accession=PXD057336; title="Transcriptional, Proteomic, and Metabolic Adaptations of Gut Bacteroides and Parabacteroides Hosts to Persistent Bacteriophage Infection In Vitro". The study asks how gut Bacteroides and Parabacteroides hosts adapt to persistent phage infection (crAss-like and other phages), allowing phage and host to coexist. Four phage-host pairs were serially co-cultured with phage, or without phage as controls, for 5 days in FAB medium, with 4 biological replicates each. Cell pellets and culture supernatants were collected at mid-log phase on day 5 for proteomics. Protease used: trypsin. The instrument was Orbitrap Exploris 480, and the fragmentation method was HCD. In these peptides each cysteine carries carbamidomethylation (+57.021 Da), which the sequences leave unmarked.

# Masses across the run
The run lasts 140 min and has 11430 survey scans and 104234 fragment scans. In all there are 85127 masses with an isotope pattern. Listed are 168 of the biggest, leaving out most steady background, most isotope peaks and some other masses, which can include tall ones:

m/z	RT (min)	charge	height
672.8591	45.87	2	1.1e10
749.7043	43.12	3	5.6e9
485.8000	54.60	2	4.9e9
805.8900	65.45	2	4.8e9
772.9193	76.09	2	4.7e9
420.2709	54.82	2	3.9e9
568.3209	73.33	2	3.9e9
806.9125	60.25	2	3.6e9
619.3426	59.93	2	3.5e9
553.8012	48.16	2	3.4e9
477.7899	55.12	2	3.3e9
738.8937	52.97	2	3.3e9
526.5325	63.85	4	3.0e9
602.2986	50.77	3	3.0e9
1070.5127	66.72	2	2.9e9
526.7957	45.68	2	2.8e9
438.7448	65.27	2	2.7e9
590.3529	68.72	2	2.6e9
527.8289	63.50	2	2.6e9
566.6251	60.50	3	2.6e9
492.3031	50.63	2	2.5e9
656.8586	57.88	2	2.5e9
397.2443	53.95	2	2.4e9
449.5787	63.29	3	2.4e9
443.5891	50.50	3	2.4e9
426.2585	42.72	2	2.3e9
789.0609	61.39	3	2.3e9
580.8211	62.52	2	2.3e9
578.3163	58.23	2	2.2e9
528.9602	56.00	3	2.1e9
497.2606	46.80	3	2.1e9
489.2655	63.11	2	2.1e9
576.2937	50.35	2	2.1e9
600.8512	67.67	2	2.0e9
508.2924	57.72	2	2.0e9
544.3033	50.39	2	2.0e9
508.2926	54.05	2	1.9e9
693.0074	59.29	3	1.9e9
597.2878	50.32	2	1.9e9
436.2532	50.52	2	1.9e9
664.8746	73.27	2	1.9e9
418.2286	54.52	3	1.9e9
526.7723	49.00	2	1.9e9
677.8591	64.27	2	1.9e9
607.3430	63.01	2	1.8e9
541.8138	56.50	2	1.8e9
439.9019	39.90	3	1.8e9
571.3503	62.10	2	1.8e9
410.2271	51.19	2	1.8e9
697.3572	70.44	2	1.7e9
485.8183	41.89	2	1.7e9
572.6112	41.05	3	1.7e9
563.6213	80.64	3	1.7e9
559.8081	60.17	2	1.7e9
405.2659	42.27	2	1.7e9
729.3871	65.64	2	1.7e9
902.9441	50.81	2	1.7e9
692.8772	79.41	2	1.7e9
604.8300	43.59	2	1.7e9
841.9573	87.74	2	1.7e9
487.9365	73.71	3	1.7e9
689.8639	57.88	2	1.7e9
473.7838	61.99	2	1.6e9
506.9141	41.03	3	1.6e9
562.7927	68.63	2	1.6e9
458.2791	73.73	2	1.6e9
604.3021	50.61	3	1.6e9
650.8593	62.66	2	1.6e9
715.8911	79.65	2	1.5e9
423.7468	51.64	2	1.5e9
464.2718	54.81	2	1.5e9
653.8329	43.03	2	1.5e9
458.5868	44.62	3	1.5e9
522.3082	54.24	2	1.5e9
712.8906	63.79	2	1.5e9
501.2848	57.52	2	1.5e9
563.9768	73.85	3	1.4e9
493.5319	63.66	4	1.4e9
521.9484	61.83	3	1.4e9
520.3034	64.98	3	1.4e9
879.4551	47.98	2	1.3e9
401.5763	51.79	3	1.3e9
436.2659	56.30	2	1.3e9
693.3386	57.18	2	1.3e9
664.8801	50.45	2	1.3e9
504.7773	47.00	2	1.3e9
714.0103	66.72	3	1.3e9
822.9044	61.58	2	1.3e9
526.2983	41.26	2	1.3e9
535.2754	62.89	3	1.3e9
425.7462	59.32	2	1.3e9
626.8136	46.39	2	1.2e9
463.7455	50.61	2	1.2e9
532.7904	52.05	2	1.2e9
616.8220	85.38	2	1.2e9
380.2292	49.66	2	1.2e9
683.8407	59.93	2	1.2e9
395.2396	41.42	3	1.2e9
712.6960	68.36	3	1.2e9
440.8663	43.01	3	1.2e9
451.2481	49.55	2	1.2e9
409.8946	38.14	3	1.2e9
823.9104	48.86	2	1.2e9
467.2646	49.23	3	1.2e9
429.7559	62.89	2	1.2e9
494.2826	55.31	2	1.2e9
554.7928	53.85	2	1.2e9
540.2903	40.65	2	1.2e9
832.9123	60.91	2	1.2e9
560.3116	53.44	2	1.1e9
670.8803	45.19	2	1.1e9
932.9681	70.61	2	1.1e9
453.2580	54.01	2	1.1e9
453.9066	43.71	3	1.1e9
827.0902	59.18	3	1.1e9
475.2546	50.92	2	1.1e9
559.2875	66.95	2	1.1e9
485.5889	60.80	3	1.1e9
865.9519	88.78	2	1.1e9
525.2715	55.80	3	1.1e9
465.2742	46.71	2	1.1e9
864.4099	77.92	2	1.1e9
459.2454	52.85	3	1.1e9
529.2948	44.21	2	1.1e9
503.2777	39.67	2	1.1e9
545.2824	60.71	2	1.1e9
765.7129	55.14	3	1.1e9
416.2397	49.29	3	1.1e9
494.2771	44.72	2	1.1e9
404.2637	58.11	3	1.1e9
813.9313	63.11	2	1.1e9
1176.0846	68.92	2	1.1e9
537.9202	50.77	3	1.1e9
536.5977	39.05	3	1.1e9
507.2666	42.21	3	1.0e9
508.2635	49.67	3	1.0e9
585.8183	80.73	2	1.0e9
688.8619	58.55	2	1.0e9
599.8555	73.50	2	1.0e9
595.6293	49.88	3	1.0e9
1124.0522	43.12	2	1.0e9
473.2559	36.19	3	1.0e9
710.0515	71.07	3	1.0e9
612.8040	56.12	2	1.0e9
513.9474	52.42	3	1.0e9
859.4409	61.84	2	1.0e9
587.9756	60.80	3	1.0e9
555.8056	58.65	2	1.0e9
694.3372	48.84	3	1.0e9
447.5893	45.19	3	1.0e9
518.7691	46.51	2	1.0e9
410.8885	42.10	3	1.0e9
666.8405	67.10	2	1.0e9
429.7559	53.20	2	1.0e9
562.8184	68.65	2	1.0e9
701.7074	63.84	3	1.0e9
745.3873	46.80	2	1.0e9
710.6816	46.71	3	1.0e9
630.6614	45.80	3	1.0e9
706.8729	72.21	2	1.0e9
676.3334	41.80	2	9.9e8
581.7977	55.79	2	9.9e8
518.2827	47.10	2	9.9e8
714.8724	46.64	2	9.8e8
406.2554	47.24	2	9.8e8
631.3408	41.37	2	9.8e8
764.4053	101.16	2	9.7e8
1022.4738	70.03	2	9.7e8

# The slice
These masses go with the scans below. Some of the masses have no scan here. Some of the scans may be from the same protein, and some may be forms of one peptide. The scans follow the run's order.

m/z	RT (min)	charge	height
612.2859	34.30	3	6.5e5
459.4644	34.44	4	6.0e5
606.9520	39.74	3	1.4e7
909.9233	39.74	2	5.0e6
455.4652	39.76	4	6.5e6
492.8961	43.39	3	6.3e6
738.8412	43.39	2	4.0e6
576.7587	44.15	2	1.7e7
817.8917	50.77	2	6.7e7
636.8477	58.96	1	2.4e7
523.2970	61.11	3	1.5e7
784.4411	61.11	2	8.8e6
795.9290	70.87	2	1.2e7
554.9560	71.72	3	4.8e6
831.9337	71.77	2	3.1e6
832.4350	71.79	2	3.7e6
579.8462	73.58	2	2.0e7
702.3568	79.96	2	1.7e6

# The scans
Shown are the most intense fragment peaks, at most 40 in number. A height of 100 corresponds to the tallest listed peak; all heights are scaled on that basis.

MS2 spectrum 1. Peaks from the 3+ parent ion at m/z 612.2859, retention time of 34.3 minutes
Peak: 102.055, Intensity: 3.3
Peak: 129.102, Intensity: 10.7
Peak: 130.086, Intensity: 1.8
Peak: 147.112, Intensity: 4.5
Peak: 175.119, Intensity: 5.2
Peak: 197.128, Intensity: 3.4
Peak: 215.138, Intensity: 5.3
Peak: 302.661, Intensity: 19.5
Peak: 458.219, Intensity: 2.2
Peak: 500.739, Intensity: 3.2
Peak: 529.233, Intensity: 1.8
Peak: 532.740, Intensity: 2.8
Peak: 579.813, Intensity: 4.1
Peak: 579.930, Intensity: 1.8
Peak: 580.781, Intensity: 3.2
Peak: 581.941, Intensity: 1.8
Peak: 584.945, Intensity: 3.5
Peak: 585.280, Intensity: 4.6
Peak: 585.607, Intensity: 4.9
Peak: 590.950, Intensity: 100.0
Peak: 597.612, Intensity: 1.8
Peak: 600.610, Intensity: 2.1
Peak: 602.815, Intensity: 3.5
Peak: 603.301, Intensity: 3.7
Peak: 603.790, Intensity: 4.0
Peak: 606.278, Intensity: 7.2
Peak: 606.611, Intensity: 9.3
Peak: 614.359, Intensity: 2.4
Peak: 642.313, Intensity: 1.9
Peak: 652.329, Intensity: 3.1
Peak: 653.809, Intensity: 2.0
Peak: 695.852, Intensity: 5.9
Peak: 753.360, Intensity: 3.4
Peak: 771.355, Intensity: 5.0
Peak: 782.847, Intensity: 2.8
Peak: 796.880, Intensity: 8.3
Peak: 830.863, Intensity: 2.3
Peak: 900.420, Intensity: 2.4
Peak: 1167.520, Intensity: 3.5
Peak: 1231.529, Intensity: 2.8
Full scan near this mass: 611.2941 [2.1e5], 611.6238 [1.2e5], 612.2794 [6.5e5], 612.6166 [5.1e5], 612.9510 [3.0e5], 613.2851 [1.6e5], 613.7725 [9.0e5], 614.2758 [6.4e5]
Annotation: 175.119 y1 +R, 302.661 y5^2+, 532.740 y9^2+, 653.809 y11^2+ +IE, 782.847 y13^2+ +EE, 529.233 b4, 642.313 b5 +I, 771.355 b6 +E, 1231.529 b10, 830.863 b14^2+, 900.420 y8-17, 500.739 y9-64^2+, 753.360 b6-18, 1167.520 b10-64, 590.950 prec-64^3+, 606.278 prec-18^3+, 606.611 prec-17^3+, 102.055 imm. E
Peptide: NREEIEM[Oxidation]PTDSRGER
Chance of being right: 0.90
Other candidates: none
Protein: DEAD-box ATP-dependent RNA helicase RhpA (DWZ95_00665, A0A415NGL8, Bacteroides intestinalis)

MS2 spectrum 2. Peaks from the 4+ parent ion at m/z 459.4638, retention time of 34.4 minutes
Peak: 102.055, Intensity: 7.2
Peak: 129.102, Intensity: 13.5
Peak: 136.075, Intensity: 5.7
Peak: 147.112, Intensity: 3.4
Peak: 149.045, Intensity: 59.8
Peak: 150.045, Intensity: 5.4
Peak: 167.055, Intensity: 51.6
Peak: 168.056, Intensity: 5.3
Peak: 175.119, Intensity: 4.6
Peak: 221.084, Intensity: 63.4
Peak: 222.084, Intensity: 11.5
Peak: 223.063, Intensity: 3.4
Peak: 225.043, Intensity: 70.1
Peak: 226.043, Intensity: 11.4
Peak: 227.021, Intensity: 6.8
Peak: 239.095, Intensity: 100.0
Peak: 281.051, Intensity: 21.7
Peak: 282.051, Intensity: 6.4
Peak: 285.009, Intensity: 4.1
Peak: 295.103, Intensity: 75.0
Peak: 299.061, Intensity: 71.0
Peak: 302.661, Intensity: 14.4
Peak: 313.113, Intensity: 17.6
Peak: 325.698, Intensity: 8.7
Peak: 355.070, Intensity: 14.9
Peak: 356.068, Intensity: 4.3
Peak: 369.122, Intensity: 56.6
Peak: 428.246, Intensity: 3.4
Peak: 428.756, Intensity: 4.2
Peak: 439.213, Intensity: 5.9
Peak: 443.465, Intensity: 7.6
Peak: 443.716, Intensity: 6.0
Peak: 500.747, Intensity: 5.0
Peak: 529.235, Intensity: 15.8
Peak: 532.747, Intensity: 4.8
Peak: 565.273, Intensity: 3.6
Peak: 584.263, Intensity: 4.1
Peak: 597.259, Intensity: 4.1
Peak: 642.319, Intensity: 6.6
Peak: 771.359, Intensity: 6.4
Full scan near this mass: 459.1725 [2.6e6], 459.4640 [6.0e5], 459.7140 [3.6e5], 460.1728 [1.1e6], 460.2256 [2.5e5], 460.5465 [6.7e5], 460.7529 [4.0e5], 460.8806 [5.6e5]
The same neutral mass as scan 1, in a different charge state and at about the same time. Recurring here: scan 1's b4, b5, b6, y1, y5^2+ and y9^2+.
Annotation: 175.119 y1 +R, 302.661 y5^2+, 532.747 y9^2+, 597.259 y10^2+ +E, 529.235 b4, 642.319 b5 +I, 771.359 b6 +E, 443.465 prec-64^4+, 102.055 imm. E, 443.716 prec-64^4+ iso1
Peptide: NREEIEM[Oxidation]PTDSRGER
Chance of being right: 0.90
Other candidates: none
Protein: DEAD-box ATP-dependent RNA helicase RhpA (DWZ95_00665, A0A415NGL8, Bacteroides intestinalis)

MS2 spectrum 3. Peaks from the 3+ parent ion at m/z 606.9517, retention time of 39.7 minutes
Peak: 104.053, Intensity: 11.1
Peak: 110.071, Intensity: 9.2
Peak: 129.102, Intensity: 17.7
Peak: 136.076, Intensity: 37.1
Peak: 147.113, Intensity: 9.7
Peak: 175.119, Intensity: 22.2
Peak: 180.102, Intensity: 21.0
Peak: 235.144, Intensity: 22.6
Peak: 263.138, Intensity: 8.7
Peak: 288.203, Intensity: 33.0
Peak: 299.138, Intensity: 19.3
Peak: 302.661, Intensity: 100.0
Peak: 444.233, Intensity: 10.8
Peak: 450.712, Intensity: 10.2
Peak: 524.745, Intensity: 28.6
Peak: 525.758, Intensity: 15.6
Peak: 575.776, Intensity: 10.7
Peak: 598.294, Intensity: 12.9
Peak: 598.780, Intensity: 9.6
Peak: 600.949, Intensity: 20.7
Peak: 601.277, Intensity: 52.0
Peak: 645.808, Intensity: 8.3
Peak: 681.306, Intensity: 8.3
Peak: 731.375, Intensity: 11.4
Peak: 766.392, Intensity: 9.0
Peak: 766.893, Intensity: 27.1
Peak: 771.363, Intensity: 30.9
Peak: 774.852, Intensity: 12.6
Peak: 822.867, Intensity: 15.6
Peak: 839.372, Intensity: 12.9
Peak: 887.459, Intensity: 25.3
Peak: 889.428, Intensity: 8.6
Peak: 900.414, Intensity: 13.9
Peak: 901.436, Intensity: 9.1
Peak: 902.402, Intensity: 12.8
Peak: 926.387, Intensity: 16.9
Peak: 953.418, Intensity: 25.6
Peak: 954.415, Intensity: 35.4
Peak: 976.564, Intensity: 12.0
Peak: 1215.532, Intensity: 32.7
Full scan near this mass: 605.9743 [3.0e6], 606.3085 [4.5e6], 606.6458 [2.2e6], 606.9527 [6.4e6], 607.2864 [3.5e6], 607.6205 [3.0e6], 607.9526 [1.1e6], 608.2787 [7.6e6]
Compared with scan 2, the neutral mass is about 15.99 Da lighter. The peaks in common include scan 2's b6, y1 and y5^2+. Moved by the same mass, divided by the ion's charge: scan 2's y9^2+ to 524.745.
Annotation: 175.119 y1 +R, 302.661 y5^2+, 524.745 y9^2+, 645.808 y11^2+ +IE, 774.852 y13^2+ +EE, 771.363 b6, 902.402 b7 +M, 1215.532 b10 +PTD, 822.867 b14^2+, 900.414 y8-17, 450.712 y8-17^2+, 600.949 prec-18^3+, 601.277 prec-17^3+, 104.053 imm. M
Peptide: NREEIEMPTDSRGER
Chance of being right: 0.90
Other candidates: none
Protein: DEAD-box ATP-dependent RNA helicase RhpA (DWZ95_00665, A0A415NGL8, Bacteroides intestinalis)

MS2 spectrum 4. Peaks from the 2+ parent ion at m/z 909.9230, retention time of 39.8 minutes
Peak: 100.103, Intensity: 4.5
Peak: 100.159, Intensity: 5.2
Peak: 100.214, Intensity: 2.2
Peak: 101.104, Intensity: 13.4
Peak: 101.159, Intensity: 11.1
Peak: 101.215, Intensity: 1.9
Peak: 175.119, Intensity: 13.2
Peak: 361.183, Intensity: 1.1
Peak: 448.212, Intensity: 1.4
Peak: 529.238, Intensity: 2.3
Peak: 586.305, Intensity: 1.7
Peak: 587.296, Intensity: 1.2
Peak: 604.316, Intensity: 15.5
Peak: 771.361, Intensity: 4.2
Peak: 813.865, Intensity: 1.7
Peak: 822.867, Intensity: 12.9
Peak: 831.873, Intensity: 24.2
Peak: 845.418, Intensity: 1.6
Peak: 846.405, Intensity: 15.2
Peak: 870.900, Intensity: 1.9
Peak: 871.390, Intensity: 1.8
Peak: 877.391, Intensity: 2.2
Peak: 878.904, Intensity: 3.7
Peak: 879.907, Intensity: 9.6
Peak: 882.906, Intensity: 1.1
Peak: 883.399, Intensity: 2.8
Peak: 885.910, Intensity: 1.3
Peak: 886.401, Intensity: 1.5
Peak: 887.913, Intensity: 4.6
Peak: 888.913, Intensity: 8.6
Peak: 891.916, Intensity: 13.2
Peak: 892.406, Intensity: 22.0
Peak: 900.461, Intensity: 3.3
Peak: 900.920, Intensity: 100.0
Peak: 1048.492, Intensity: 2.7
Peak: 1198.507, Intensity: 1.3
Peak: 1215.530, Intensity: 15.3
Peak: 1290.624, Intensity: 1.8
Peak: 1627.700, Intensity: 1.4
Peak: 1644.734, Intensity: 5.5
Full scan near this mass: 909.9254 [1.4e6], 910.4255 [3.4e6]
The same neutral mass as scan 3, in a different charge state and at about the same time. Recurring here: that scan's b6, b10, b14^2+ and y1.
Annotation: 175.119 y1 +R, 361.183 y3 +GE, 604.316 y5 +SR, 1048.492 y9, 1290.624 y11 +IE, 529.238 b4, 771.361 b6 +IE, 1215.530 b10, 1644.734 b14, 822.867 b14^2+, 586.305 y5-18, 587.296 y5-17, 1198.507 b10-17, 1627.700 b14-17, 813.865 b14-18^2+, 900.920 prec-18^2+
Peptide: NREEIEMPTDSRGER
Chance of being right: 0.90
Other candidates: none
Protein: DEAD-box ATP-dependent RNA helicase RhpA (DWZ95_00665, A0A415NGL8, Bacteroides intestinalis)

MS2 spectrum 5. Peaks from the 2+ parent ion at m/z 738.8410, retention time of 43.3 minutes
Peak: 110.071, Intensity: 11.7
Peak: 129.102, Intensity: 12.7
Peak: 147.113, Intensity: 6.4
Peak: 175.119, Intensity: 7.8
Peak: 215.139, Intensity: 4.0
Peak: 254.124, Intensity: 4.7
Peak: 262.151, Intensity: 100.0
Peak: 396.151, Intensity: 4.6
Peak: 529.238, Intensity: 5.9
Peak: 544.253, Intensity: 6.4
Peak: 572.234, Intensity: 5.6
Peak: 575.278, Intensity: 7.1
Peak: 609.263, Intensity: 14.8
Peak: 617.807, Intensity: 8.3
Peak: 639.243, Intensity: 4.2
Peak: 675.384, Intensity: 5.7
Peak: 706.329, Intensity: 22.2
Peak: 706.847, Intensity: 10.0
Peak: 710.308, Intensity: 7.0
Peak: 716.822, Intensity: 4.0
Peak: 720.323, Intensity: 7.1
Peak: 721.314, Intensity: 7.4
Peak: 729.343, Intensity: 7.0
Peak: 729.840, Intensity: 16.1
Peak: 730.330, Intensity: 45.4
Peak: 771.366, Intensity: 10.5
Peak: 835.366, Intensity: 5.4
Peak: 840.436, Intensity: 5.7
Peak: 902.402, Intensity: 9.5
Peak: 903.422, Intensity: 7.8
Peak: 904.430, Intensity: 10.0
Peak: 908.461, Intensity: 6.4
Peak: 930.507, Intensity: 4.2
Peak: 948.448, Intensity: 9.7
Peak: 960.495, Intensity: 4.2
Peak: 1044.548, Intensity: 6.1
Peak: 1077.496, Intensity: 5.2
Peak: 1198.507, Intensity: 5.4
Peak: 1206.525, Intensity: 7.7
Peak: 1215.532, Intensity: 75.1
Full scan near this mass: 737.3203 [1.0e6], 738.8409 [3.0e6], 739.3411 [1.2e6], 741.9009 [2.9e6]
Compared with scan 4, the neutral mass is about 342.16 Da lighter. Shared peaks include that scan's b4, b6, b10 and y1. Moved by the same mass: scan 4's y5 to 262.151 (y2 here), y9 to 706.329 (y6 here), y11 to 948.448 (y8 here).
Annotation: 175.119 y1 +R, 262.151 y2 +S, 575.278 y5 +PTD, 706.329 y6 +M, 835.366 y7 +E, 948.448 y8 +I, 1077.496 y9 +E, 1206.525 y10 +E, 529.238 b4, 771.366 b6 +IE, 902.402 b7 +M, 1215.532 b10 +PTD, 254.124 b2-17, 1198.507 b10-17, 729.840 prec-18^2+, 730.330 prec-17^2+
Peptide: NREEIEMPTDSR
Chance of being right: 0.99
Other candidates: none
Protein: DEAD-box ATP-dependent RNA helicase RhpA (DWZ95_00665, A0A415NGL8, Bacteroides intestinalis)

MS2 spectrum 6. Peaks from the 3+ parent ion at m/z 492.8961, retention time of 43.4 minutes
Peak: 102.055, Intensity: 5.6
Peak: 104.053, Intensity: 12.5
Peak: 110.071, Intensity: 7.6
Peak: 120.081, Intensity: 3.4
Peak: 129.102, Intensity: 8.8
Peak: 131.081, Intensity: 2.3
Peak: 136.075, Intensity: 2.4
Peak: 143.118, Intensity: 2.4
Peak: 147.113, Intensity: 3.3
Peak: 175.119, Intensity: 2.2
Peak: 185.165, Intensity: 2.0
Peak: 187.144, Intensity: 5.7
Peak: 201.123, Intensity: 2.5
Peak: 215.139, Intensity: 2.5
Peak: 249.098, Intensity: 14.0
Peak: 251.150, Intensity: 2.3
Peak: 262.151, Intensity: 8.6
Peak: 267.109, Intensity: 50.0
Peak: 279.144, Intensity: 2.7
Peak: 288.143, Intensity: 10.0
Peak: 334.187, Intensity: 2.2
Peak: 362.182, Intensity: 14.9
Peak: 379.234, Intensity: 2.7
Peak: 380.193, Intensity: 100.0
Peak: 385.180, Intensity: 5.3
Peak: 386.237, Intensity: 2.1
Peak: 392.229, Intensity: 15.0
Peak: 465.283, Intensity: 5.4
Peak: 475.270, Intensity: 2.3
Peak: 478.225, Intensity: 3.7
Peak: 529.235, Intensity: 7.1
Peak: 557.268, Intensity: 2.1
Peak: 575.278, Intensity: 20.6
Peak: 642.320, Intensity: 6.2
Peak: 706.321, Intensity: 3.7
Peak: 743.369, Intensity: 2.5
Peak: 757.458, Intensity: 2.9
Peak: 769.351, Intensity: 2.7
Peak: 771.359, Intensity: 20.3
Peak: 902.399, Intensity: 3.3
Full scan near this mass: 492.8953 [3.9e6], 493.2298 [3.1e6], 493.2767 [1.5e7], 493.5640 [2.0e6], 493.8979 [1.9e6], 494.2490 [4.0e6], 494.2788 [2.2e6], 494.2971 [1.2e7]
Same neutral mass as scan 5, at another charge and at about the same time. Shared peaks include scan 5's b4, b6, b7, y1, y2, y5 and y6.
Annotation: 175.119 y1 +R, 262.151 y2 +S, 478.225 y4 +TD, 575.278 y5 +P, 288.143 y5^2+, 706.321 y6 +M, 529.235 b4, 642.320 b5 +I, 771.359 b6 +E, 902.399 b7 +M, 557.268 y5-18, 743.369 a6, 102.055 imm. E, 104.053 imm. M
Peptide: NREEIEMPTDSR
Chance of being right: 0.99
Other candidates: none
Protein: DEAD-box ATP-dependent RNA helicase RhpA (DWZ95_00665, A0A415NGL8, Bacteroides intestinalis)

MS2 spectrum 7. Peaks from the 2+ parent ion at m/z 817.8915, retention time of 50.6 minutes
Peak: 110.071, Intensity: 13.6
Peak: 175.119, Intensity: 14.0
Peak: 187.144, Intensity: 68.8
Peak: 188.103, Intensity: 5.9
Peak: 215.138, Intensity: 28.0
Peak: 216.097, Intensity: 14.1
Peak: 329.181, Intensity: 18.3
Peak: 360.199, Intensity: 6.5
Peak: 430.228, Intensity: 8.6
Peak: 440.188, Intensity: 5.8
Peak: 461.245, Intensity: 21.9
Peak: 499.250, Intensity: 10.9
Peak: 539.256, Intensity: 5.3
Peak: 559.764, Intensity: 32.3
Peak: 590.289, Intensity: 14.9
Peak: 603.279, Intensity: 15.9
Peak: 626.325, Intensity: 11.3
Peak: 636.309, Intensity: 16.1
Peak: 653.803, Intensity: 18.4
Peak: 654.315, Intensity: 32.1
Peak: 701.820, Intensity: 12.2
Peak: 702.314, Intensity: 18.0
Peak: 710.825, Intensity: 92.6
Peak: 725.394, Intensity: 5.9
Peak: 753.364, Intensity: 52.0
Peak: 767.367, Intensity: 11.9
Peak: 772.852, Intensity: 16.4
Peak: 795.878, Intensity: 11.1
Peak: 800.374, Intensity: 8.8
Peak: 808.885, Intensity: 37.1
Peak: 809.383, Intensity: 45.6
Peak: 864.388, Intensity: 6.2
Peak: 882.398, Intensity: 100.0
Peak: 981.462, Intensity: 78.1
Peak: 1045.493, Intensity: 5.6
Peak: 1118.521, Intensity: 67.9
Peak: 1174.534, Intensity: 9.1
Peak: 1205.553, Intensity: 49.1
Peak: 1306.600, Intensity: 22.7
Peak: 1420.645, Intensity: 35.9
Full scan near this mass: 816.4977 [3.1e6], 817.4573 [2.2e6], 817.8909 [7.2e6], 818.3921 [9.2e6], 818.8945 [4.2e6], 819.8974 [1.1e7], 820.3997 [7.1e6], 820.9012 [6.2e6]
Annotation: nothing assigned
Peptide: none found

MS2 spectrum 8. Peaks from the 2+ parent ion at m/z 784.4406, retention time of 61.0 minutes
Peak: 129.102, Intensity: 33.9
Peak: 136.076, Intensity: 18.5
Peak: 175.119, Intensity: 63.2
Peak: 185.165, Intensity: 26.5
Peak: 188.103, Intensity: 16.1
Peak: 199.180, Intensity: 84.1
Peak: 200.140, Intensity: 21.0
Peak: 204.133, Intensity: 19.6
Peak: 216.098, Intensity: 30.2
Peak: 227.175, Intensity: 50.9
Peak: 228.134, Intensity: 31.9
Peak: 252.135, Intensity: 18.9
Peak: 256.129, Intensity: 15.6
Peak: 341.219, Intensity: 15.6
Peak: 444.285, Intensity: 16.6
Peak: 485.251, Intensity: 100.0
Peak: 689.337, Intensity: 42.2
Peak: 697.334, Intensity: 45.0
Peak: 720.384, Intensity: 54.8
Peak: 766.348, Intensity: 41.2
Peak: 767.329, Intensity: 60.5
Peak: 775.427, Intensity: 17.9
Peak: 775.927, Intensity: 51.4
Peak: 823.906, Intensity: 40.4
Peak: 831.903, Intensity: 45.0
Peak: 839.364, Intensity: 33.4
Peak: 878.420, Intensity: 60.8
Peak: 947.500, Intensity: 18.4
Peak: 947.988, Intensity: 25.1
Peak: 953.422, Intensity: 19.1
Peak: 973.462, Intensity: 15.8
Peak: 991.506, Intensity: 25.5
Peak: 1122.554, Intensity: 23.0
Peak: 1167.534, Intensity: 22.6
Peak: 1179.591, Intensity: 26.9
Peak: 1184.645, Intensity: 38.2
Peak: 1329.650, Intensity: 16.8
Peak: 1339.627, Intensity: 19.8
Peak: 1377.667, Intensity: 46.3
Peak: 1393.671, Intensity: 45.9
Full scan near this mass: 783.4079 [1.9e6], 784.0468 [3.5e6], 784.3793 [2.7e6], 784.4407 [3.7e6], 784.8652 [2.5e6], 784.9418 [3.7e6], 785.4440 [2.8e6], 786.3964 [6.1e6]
Annotation: 175.119 y1 +R, 1184.645 y10, 775.427 prec-18^2+, 775.927 prec-17^2+
Peptide: NRIPQSLILCPTR
Chance of being right: 0.60
Other candidates: none
Protein: DEAD-box ATP-dependent RNA helicase RhpA (DWZ95_00665, A0A415NGL8, Bacteroides intestinalis), if the peptide is right
Likely interfering peptide: LLNTM[Oxidation]DPTAPGTMISNDTEKGK/3 at m/z 784.05, with 204.133 y2, 227.175 b2, 341.219 b3, 878.420 y8, 973.462 b9, 991.506 y9, 1377.667 y13

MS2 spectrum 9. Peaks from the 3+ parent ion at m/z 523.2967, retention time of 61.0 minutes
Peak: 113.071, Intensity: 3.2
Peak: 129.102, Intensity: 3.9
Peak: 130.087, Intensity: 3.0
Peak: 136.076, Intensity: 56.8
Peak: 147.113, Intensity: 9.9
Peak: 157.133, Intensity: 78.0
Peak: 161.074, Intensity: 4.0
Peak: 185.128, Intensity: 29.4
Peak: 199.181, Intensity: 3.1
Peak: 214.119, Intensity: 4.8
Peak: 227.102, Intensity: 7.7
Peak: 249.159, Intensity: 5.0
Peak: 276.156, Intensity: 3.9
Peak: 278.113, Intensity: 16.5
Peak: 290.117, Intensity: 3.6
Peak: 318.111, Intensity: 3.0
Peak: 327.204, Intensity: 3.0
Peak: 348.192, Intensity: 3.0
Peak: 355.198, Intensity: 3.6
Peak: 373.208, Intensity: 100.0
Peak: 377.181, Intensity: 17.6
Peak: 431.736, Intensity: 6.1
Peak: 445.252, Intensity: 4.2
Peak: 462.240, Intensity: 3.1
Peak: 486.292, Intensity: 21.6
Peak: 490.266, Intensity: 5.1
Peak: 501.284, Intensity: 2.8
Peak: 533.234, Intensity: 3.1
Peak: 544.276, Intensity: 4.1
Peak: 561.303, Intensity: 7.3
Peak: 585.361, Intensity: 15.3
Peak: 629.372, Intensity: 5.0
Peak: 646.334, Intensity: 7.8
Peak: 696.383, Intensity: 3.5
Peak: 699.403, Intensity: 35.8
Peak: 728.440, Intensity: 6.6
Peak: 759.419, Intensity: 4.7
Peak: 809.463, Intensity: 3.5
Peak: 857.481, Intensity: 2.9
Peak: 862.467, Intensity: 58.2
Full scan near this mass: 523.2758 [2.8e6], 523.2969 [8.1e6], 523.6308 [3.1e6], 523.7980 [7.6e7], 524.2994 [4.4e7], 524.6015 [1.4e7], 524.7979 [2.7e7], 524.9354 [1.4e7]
Annotation: 646.334 y5, 759.419 y6 +I, 696.383 b6, 809.463 b7 +L
Peptide: NRIPQSLILCPTR
Chance of being right: 0.90
Other candidates: none
Protein: DEAD-box ATP-dependent RNA helicase RhpA (DWZ95_00665, A0A415NGL8, Bacteroides intestinalis)
Likely interfering peptide: ALYNVIPEK/2 at m/z 523.80, with 147.113 y1, 185.128 b2, 276.156 y2, 348.192 b3, 373.208 y3, 486.292 y4, 561.303 b5, 585.361 y5, 699.403 y6, 862.467 y7

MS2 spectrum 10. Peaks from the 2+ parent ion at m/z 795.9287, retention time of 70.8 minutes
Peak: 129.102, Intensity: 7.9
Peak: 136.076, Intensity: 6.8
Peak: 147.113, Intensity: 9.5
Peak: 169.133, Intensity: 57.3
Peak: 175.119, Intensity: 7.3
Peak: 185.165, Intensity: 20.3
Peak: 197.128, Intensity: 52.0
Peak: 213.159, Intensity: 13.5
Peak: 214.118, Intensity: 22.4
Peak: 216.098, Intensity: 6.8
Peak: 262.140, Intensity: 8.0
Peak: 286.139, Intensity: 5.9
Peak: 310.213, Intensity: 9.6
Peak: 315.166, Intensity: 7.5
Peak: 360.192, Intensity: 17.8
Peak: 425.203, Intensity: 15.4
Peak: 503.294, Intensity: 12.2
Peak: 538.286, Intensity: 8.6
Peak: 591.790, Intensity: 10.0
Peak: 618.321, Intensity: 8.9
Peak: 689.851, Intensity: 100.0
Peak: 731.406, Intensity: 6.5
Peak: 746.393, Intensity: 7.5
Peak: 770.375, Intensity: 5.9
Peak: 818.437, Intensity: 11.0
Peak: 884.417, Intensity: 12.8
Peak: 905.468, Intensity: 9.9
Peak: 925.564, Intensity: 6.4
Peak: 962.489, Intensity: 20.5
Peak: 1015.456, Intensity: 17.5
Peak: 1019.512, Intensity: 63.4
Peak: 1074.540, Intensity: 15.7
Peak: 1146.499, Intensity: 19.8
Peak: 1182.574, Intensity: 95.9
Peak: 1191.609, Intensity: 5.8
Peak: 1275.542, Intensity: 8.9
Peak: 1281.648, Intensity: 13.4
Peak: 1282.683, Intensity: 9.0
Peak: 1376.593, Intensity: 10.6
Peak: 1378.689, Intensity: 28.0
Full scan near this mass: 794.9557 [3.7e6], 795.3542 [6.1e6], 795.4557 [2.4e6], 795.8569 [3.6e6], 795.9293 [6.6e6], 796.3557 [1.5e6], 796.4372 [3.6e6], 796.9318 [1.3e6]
Annotation: 175.119 y1 +R, 503.294 y4 +SQI, 618.321 y5 +D, 731.406 y6 +I, 818.437 y7 +S, 905.468 y8 +S, 962.489 y9 +G, 1019.512 y10 +G, 1182.574 y11 +Y, 591.790 y11^2+, 1281.648 y12 +V, 1378.689 y13 +P, 689.851 y13^2+, 746.393 y14^2+ +L, 213.159 b2 +VL, 310.213 b3 +P, 185.165 a2, 169.133 internal-PV-28, 197.128 internal-PV, 216.098 internal-SQ, 360.192 internal-PVY, 136.076 imm. Y
Peptide: VLPVYGGSSIDSQIR
Chance of being right: 0.99
Other candidates: none
Protein: DEAD-box ATP-dependent RNA helicase RhpA (DWZ95_00665, A0A415NGL8, Bacteroides intestinalis)
Likely interfering peptide: VNTEMMNTMIYDK/2 at m/z 795.35, with 147.113 y1, 214.118 b2, 262.140 y2, 315.166 b3, 425.203 y3, 538.286 y4, 770.375 y6, 884.417 y7, 1015.456 y8, 1146.499 y9, 1275.542 y10, 1376.593 y11

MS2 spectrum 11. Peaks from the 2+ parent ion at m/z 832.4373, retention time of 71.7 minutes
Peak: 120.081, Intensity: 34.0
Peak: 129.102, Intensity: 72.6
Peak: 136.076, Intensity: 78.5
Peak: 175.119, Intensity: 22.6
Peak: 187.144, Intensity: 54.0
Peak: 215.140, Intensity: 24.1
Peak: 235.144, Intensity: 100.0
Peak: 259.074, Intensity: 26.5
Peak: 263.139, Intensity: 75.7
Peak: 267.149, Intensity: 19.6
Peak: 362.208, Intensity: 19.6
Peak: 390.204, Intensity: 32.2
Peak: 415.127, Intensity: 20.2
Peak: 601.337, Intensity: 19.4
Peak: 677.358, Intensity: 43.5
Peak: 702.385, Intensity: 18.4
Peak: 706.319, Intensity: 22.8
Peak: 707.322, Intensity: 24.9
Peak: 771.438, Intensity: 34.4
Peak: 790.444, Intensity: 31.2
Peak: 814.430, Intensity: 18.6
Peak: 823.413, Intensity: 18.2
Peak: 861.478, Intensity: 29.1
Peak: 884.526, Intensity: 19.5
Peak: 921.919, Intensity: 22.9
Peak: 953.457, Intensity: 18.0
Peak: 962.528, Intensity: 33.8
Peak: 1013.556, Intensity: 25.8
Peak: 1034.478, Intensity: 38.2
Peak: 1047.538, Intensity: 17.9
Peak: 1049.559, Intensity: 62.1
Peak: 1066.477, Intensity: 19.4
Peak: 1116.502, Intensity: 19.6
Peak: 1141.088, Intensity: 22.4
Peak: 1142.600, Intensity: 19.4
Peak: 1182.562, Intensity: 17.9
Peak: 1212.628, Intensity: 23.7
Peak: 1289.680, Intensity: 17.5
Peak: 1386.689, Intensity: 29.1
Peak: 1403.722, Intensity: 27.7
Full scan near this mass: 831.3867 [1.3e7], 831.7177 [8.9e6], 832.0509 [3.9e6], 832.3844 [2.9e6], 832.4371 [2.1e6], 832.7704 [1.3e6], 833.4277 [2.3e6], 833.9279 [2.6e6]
Annotation: 175.119 y1 +R, 601.337 y5, 771.438 y7 +GL, 884.526 y8 +L, 1013.556 y9 +E, 1142.600 y10 +E, 1289.680 y11 +F, 1403.722 y12 +N, 1386.689 y12-17, 823.413 prec-17^2+, 120.081 imm. F
Peptide: MKNFEELGLSPEIR selected as M+1
Chance of being right: 0.99
Other candidates: none
Protein: DEAD-box ATP-dependent RNA helicase RhpA (DWZ95_00665, A0A415NGL8, Bacteroides intestinalis)

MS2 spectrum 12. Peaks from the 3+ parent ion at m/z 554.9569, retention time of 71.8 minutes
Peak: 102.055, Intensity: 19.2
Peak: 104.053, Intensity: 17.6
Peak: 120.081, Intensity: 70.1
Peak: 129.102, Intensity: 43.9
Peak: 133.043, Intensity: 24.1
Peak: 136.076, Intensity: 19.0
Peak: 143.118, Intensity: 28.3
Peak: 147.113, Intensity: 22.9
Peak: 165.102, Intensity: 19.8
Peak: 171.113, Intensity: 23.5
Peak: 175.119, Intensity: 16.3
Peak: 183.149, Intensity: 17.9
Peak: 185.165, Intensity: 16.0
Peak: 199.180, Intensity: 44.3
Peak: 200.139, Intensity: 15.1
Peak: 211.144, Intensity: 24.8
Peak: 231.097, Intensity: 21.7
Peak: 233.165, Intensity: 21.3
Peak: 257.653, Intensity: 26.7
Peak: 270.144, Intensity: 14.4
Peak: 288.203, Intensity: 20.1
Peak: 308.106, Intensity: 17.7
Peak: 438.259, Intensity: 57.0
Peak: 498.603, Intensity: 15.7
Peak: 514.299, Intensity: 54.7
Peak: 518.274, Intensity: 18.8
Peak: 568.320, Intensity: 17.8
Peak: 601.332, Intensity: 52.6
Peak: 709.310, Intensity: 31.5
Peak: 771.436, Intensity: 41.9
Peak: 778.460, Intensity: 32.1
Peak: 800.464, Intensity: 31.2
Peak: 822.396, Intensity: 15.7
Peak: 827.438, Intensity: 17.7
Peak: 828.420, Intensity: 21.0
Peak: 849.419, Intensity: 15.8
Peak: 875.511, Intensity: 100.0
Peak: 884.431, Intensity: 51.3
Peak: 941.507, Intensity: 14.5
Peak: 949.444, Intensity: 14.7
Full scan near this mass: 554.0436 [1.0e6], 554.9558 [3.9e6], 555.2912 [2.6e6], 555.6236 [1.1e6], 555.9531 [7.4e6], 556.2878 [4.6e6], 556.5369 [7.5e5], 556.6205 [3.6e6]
Annotation: 175.119 y1 +R, 288.203 y2 +I, 514.299 y4 +PE, 257.653 y4^2+, 601.332 y5 +S, 771.436 y7 +GL, 949.444 b8, 102.055 imm. E, 104.053 imm. M, 120.081 imm. F
Peptide: MKNFEELGLSPEIR
Chance of being right: 0.90
Other candidates: none
Protein: DEAD-box ATP-dependent RNA helicase RhpA (DWZ95_00665, A0A415NGL8, Bacteroides intestinalis)

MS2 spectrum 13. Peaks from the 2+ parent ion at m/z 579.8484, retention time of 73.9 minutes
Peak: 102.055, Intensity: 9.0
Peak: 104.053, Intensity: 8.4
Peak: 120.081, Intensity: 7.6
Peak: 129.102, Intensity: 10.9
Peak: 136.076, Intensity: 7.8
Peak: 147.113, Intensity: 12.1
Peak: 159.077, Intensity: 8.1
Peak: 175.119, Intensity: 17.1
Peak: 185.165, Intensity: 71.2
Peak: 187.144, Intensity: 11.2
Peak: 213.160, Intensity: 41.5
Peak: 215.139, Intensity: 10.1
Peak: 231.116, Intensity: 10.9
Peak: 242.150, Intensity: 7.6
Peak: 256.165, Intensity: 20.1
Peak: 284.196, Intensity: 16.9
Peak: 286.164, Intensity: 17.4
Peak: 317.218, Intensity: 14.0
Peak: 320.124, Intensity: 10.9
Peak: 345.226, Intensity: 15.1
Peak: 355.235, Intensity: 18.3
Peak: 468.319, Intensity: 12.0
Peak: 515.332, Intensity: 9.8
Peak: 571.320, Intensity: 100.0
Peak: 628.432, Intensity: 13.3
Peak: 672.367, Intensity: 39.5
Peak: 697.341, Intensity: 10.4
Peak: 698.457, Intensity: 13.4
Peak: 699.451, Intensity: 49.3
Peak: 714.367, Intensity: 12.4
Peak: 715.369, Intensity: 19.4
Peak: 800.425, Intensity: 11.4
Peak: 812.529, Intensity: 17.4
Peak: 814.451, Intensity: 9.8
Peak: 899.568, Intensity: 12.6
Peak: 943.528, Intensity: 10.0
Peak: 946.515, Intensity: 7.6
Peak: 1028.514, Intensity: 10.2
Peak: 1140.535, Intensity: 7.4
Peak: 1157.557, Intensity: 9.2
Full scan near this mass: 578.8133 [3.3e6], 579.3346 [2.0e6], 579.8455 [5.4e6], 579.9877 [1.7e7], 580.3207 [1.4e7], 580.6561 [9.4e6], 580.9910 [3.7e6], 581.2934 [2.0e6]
Annotation: 175.119 y1 +R, 515.332 y4 +INL, 699.451 y6 +AI, 812.529 y7 +I, 899.568 y8 +S, 159.077 b2 +TG
Peptide: TGTSIAIINLR
Chance of being right: 0.99
Other candidates: none
Protein: DEAD-box ATP-dependent RNA helicase RhpA (DWZ95_00665, A0A415NGL8, Bacteroides intestinalis)
Likely interfering peptide: IVAALLENNQTPEGIR/3 at m/z 579.99, with 213.160 b2, 284.196 b3, 345.226 y3, 355.235 b4, 468.319 b5, 571.320 y5, 672.367 y6, 800.425 y7, 1028.514 y9, 1157.557 y10

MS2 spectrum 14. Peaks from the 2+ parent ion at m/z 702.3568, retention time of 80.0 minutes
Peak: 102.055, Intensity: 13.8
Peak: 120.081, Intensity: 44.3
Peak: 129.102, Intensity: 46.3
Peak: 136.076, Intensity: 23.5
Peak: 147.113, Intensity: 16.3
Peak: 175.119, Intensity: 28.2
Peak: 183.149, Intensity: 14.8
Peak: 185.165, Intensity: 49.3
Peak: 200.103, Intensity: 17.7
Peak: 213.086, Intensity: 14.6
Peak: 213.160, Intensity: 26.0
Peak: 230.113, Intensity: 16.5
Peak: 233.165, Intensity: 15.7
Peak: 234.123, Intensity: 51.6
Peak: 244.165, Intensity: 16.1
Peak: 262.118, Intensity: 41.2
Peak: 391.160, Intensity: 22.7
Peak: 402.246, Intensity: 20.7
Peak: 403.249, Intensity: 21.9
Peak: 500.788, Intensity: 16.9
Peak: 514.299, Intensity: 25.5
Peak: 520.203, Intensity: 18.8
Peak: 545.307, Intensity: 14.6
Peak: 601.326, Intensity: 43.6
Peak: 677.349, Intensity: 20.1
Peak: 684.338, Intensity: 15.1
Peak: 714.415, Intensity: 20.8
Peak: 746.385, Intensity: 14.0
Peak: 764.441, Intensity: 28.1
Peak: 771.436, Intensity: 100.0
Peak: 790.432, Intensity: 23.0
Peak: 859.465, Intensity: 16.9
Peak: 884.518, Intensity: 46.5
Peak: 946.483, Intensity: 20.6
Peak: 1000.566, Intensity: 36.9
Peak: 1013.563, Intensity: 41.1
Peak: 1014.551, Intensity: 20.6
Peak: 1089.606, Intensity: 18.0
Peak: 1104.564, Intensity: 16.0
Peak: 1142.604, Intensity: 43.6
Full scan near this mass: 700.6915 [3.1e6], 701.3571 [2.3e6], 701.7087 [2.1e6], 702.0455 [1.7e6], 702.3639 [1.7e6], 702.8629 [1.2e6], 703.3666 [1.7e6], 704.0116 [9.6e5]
Compared with scan 12, the neutral mass is about 259.15 Da lighter. Shared peaks include that scan's y1, y4, y5 and y7.
Annotation: 175.119 y1 +R, 514.299 y4 +PEI, 601.326 y5 +S, 714.415 y6 +L, 771.436 y7 +G, 884.518 y8 +L, 1013.563 y9 +E, 1142.604 y10 +E, 262.118 b2 +NF, 391.160 b3 +E, 520.203 b4 +E, 234.123 a2, 102.055 imm. E, 120.081 imm. F
Peptide: NFEELGLSPEIR
Chance of being right: 0.90
Other candidates: none
Protein: DEAD-box ATP-dependent RNA helicase RhpA (DWZ95_00665, A0A415NGL8, Bacteroides intestinalis)
Likely interfering peptide: FIEKNNLPFPLIADTDKK/3 at m/z 701.72, with 147.113 y1, 677.349 y6, 746.385 b6, 790.432 y7, 859.465 b7, 1000.566 y9

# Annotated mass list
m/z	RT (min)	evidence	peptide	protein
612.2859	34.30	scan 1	NREEIEM[Oxidation]PTDSRGER	DEAD-box ATP-dependent RNA helicase RhpA (A0A415NGL8)
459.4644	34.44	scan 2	NREEIEM[Oxidation]PTDSRGER	DEAD-box ATP-dependent RNA helicase RhpA (A0A415NGL8)
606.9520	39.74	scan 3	NREEIEMPTDSRGER	DEAD-box ATP-dependent RNA helicase RhpA (A0A415NGL8)
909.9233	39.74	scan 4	NREEIEMPTDSRGER	DEAD-box ATP-dependent RNA helicase RhpA (A0A415NGL8)
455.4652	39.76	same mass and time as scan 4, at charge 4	NREEIEMPTDSRGER	DEAD-box ATP-dependent RNA helicase RhpA (A0A415NGL8)
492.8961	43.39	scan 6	NREEIEMPTDSR	DEAD-box ATP-dependent RNA helicase RhpA (A0A415NGL8)
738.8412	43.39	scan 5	NREEIEMPTDSR	DEAD-box ATP-dependent RNA helicase RhpA (A0A415NGL8)
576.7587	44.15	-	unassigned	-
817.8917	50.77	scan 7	unassigned	-
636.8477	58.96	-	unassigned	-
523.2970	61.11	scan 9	NRIPQSLILCPTR	DEAD-box ATP-dependent RNA helicase RhpA (A0A415NGL8)
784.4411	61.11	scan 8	NRIPQSLILCPTR (uncertain)	DEAD-box ATP-dependent RNA helicase RhpA (A0A415NGL8), if the peptide is right
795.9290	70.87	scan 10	VLPVYGGSSIDSQIR	DEAD-box ATP-dependent RNA helicase RhpA (A0A415NGL8)
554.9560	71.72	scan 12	MKNFEELGLSPEIR	DEAD-box ATP-dependent RNA helicase RhpA (A0A415NGL8)
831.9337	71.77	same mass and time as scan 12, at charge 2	MKNFEELGLSPEIR	DEAD-box ATP-dependent RNA helicase RhpA (A0A415NGL8)
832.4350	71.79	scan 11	MKNFEELGLSPEIR selected as M+1	DEAD-box ATP-dependent RNA helicase RhpA (A0A415NGL8)
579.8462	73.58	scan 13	TGTSIAIINLR	DEAD-box ATP-dependent RNA helicase RhpA (A0A415NGL8)
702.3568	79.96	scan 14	NFEELGLSPEIR	DEAD-box ATP-dependent RNA helicase RhpA (A0A415NGL8)

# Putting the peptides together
- Scans 1, 2, 3, 4, 5, 6, 9, 10, 11, 12, 13 and 14: 7 peptides of DEAD-box ATP-dependent RNA helicase RhpA (DWZ95_00665, A0A415NGL8, Bacteroides intestinalis). These scans cover residues 1-14, 69-81, 103-117, 339-349 and 435-449 of its 659 residues. Scan 8 may belong here too.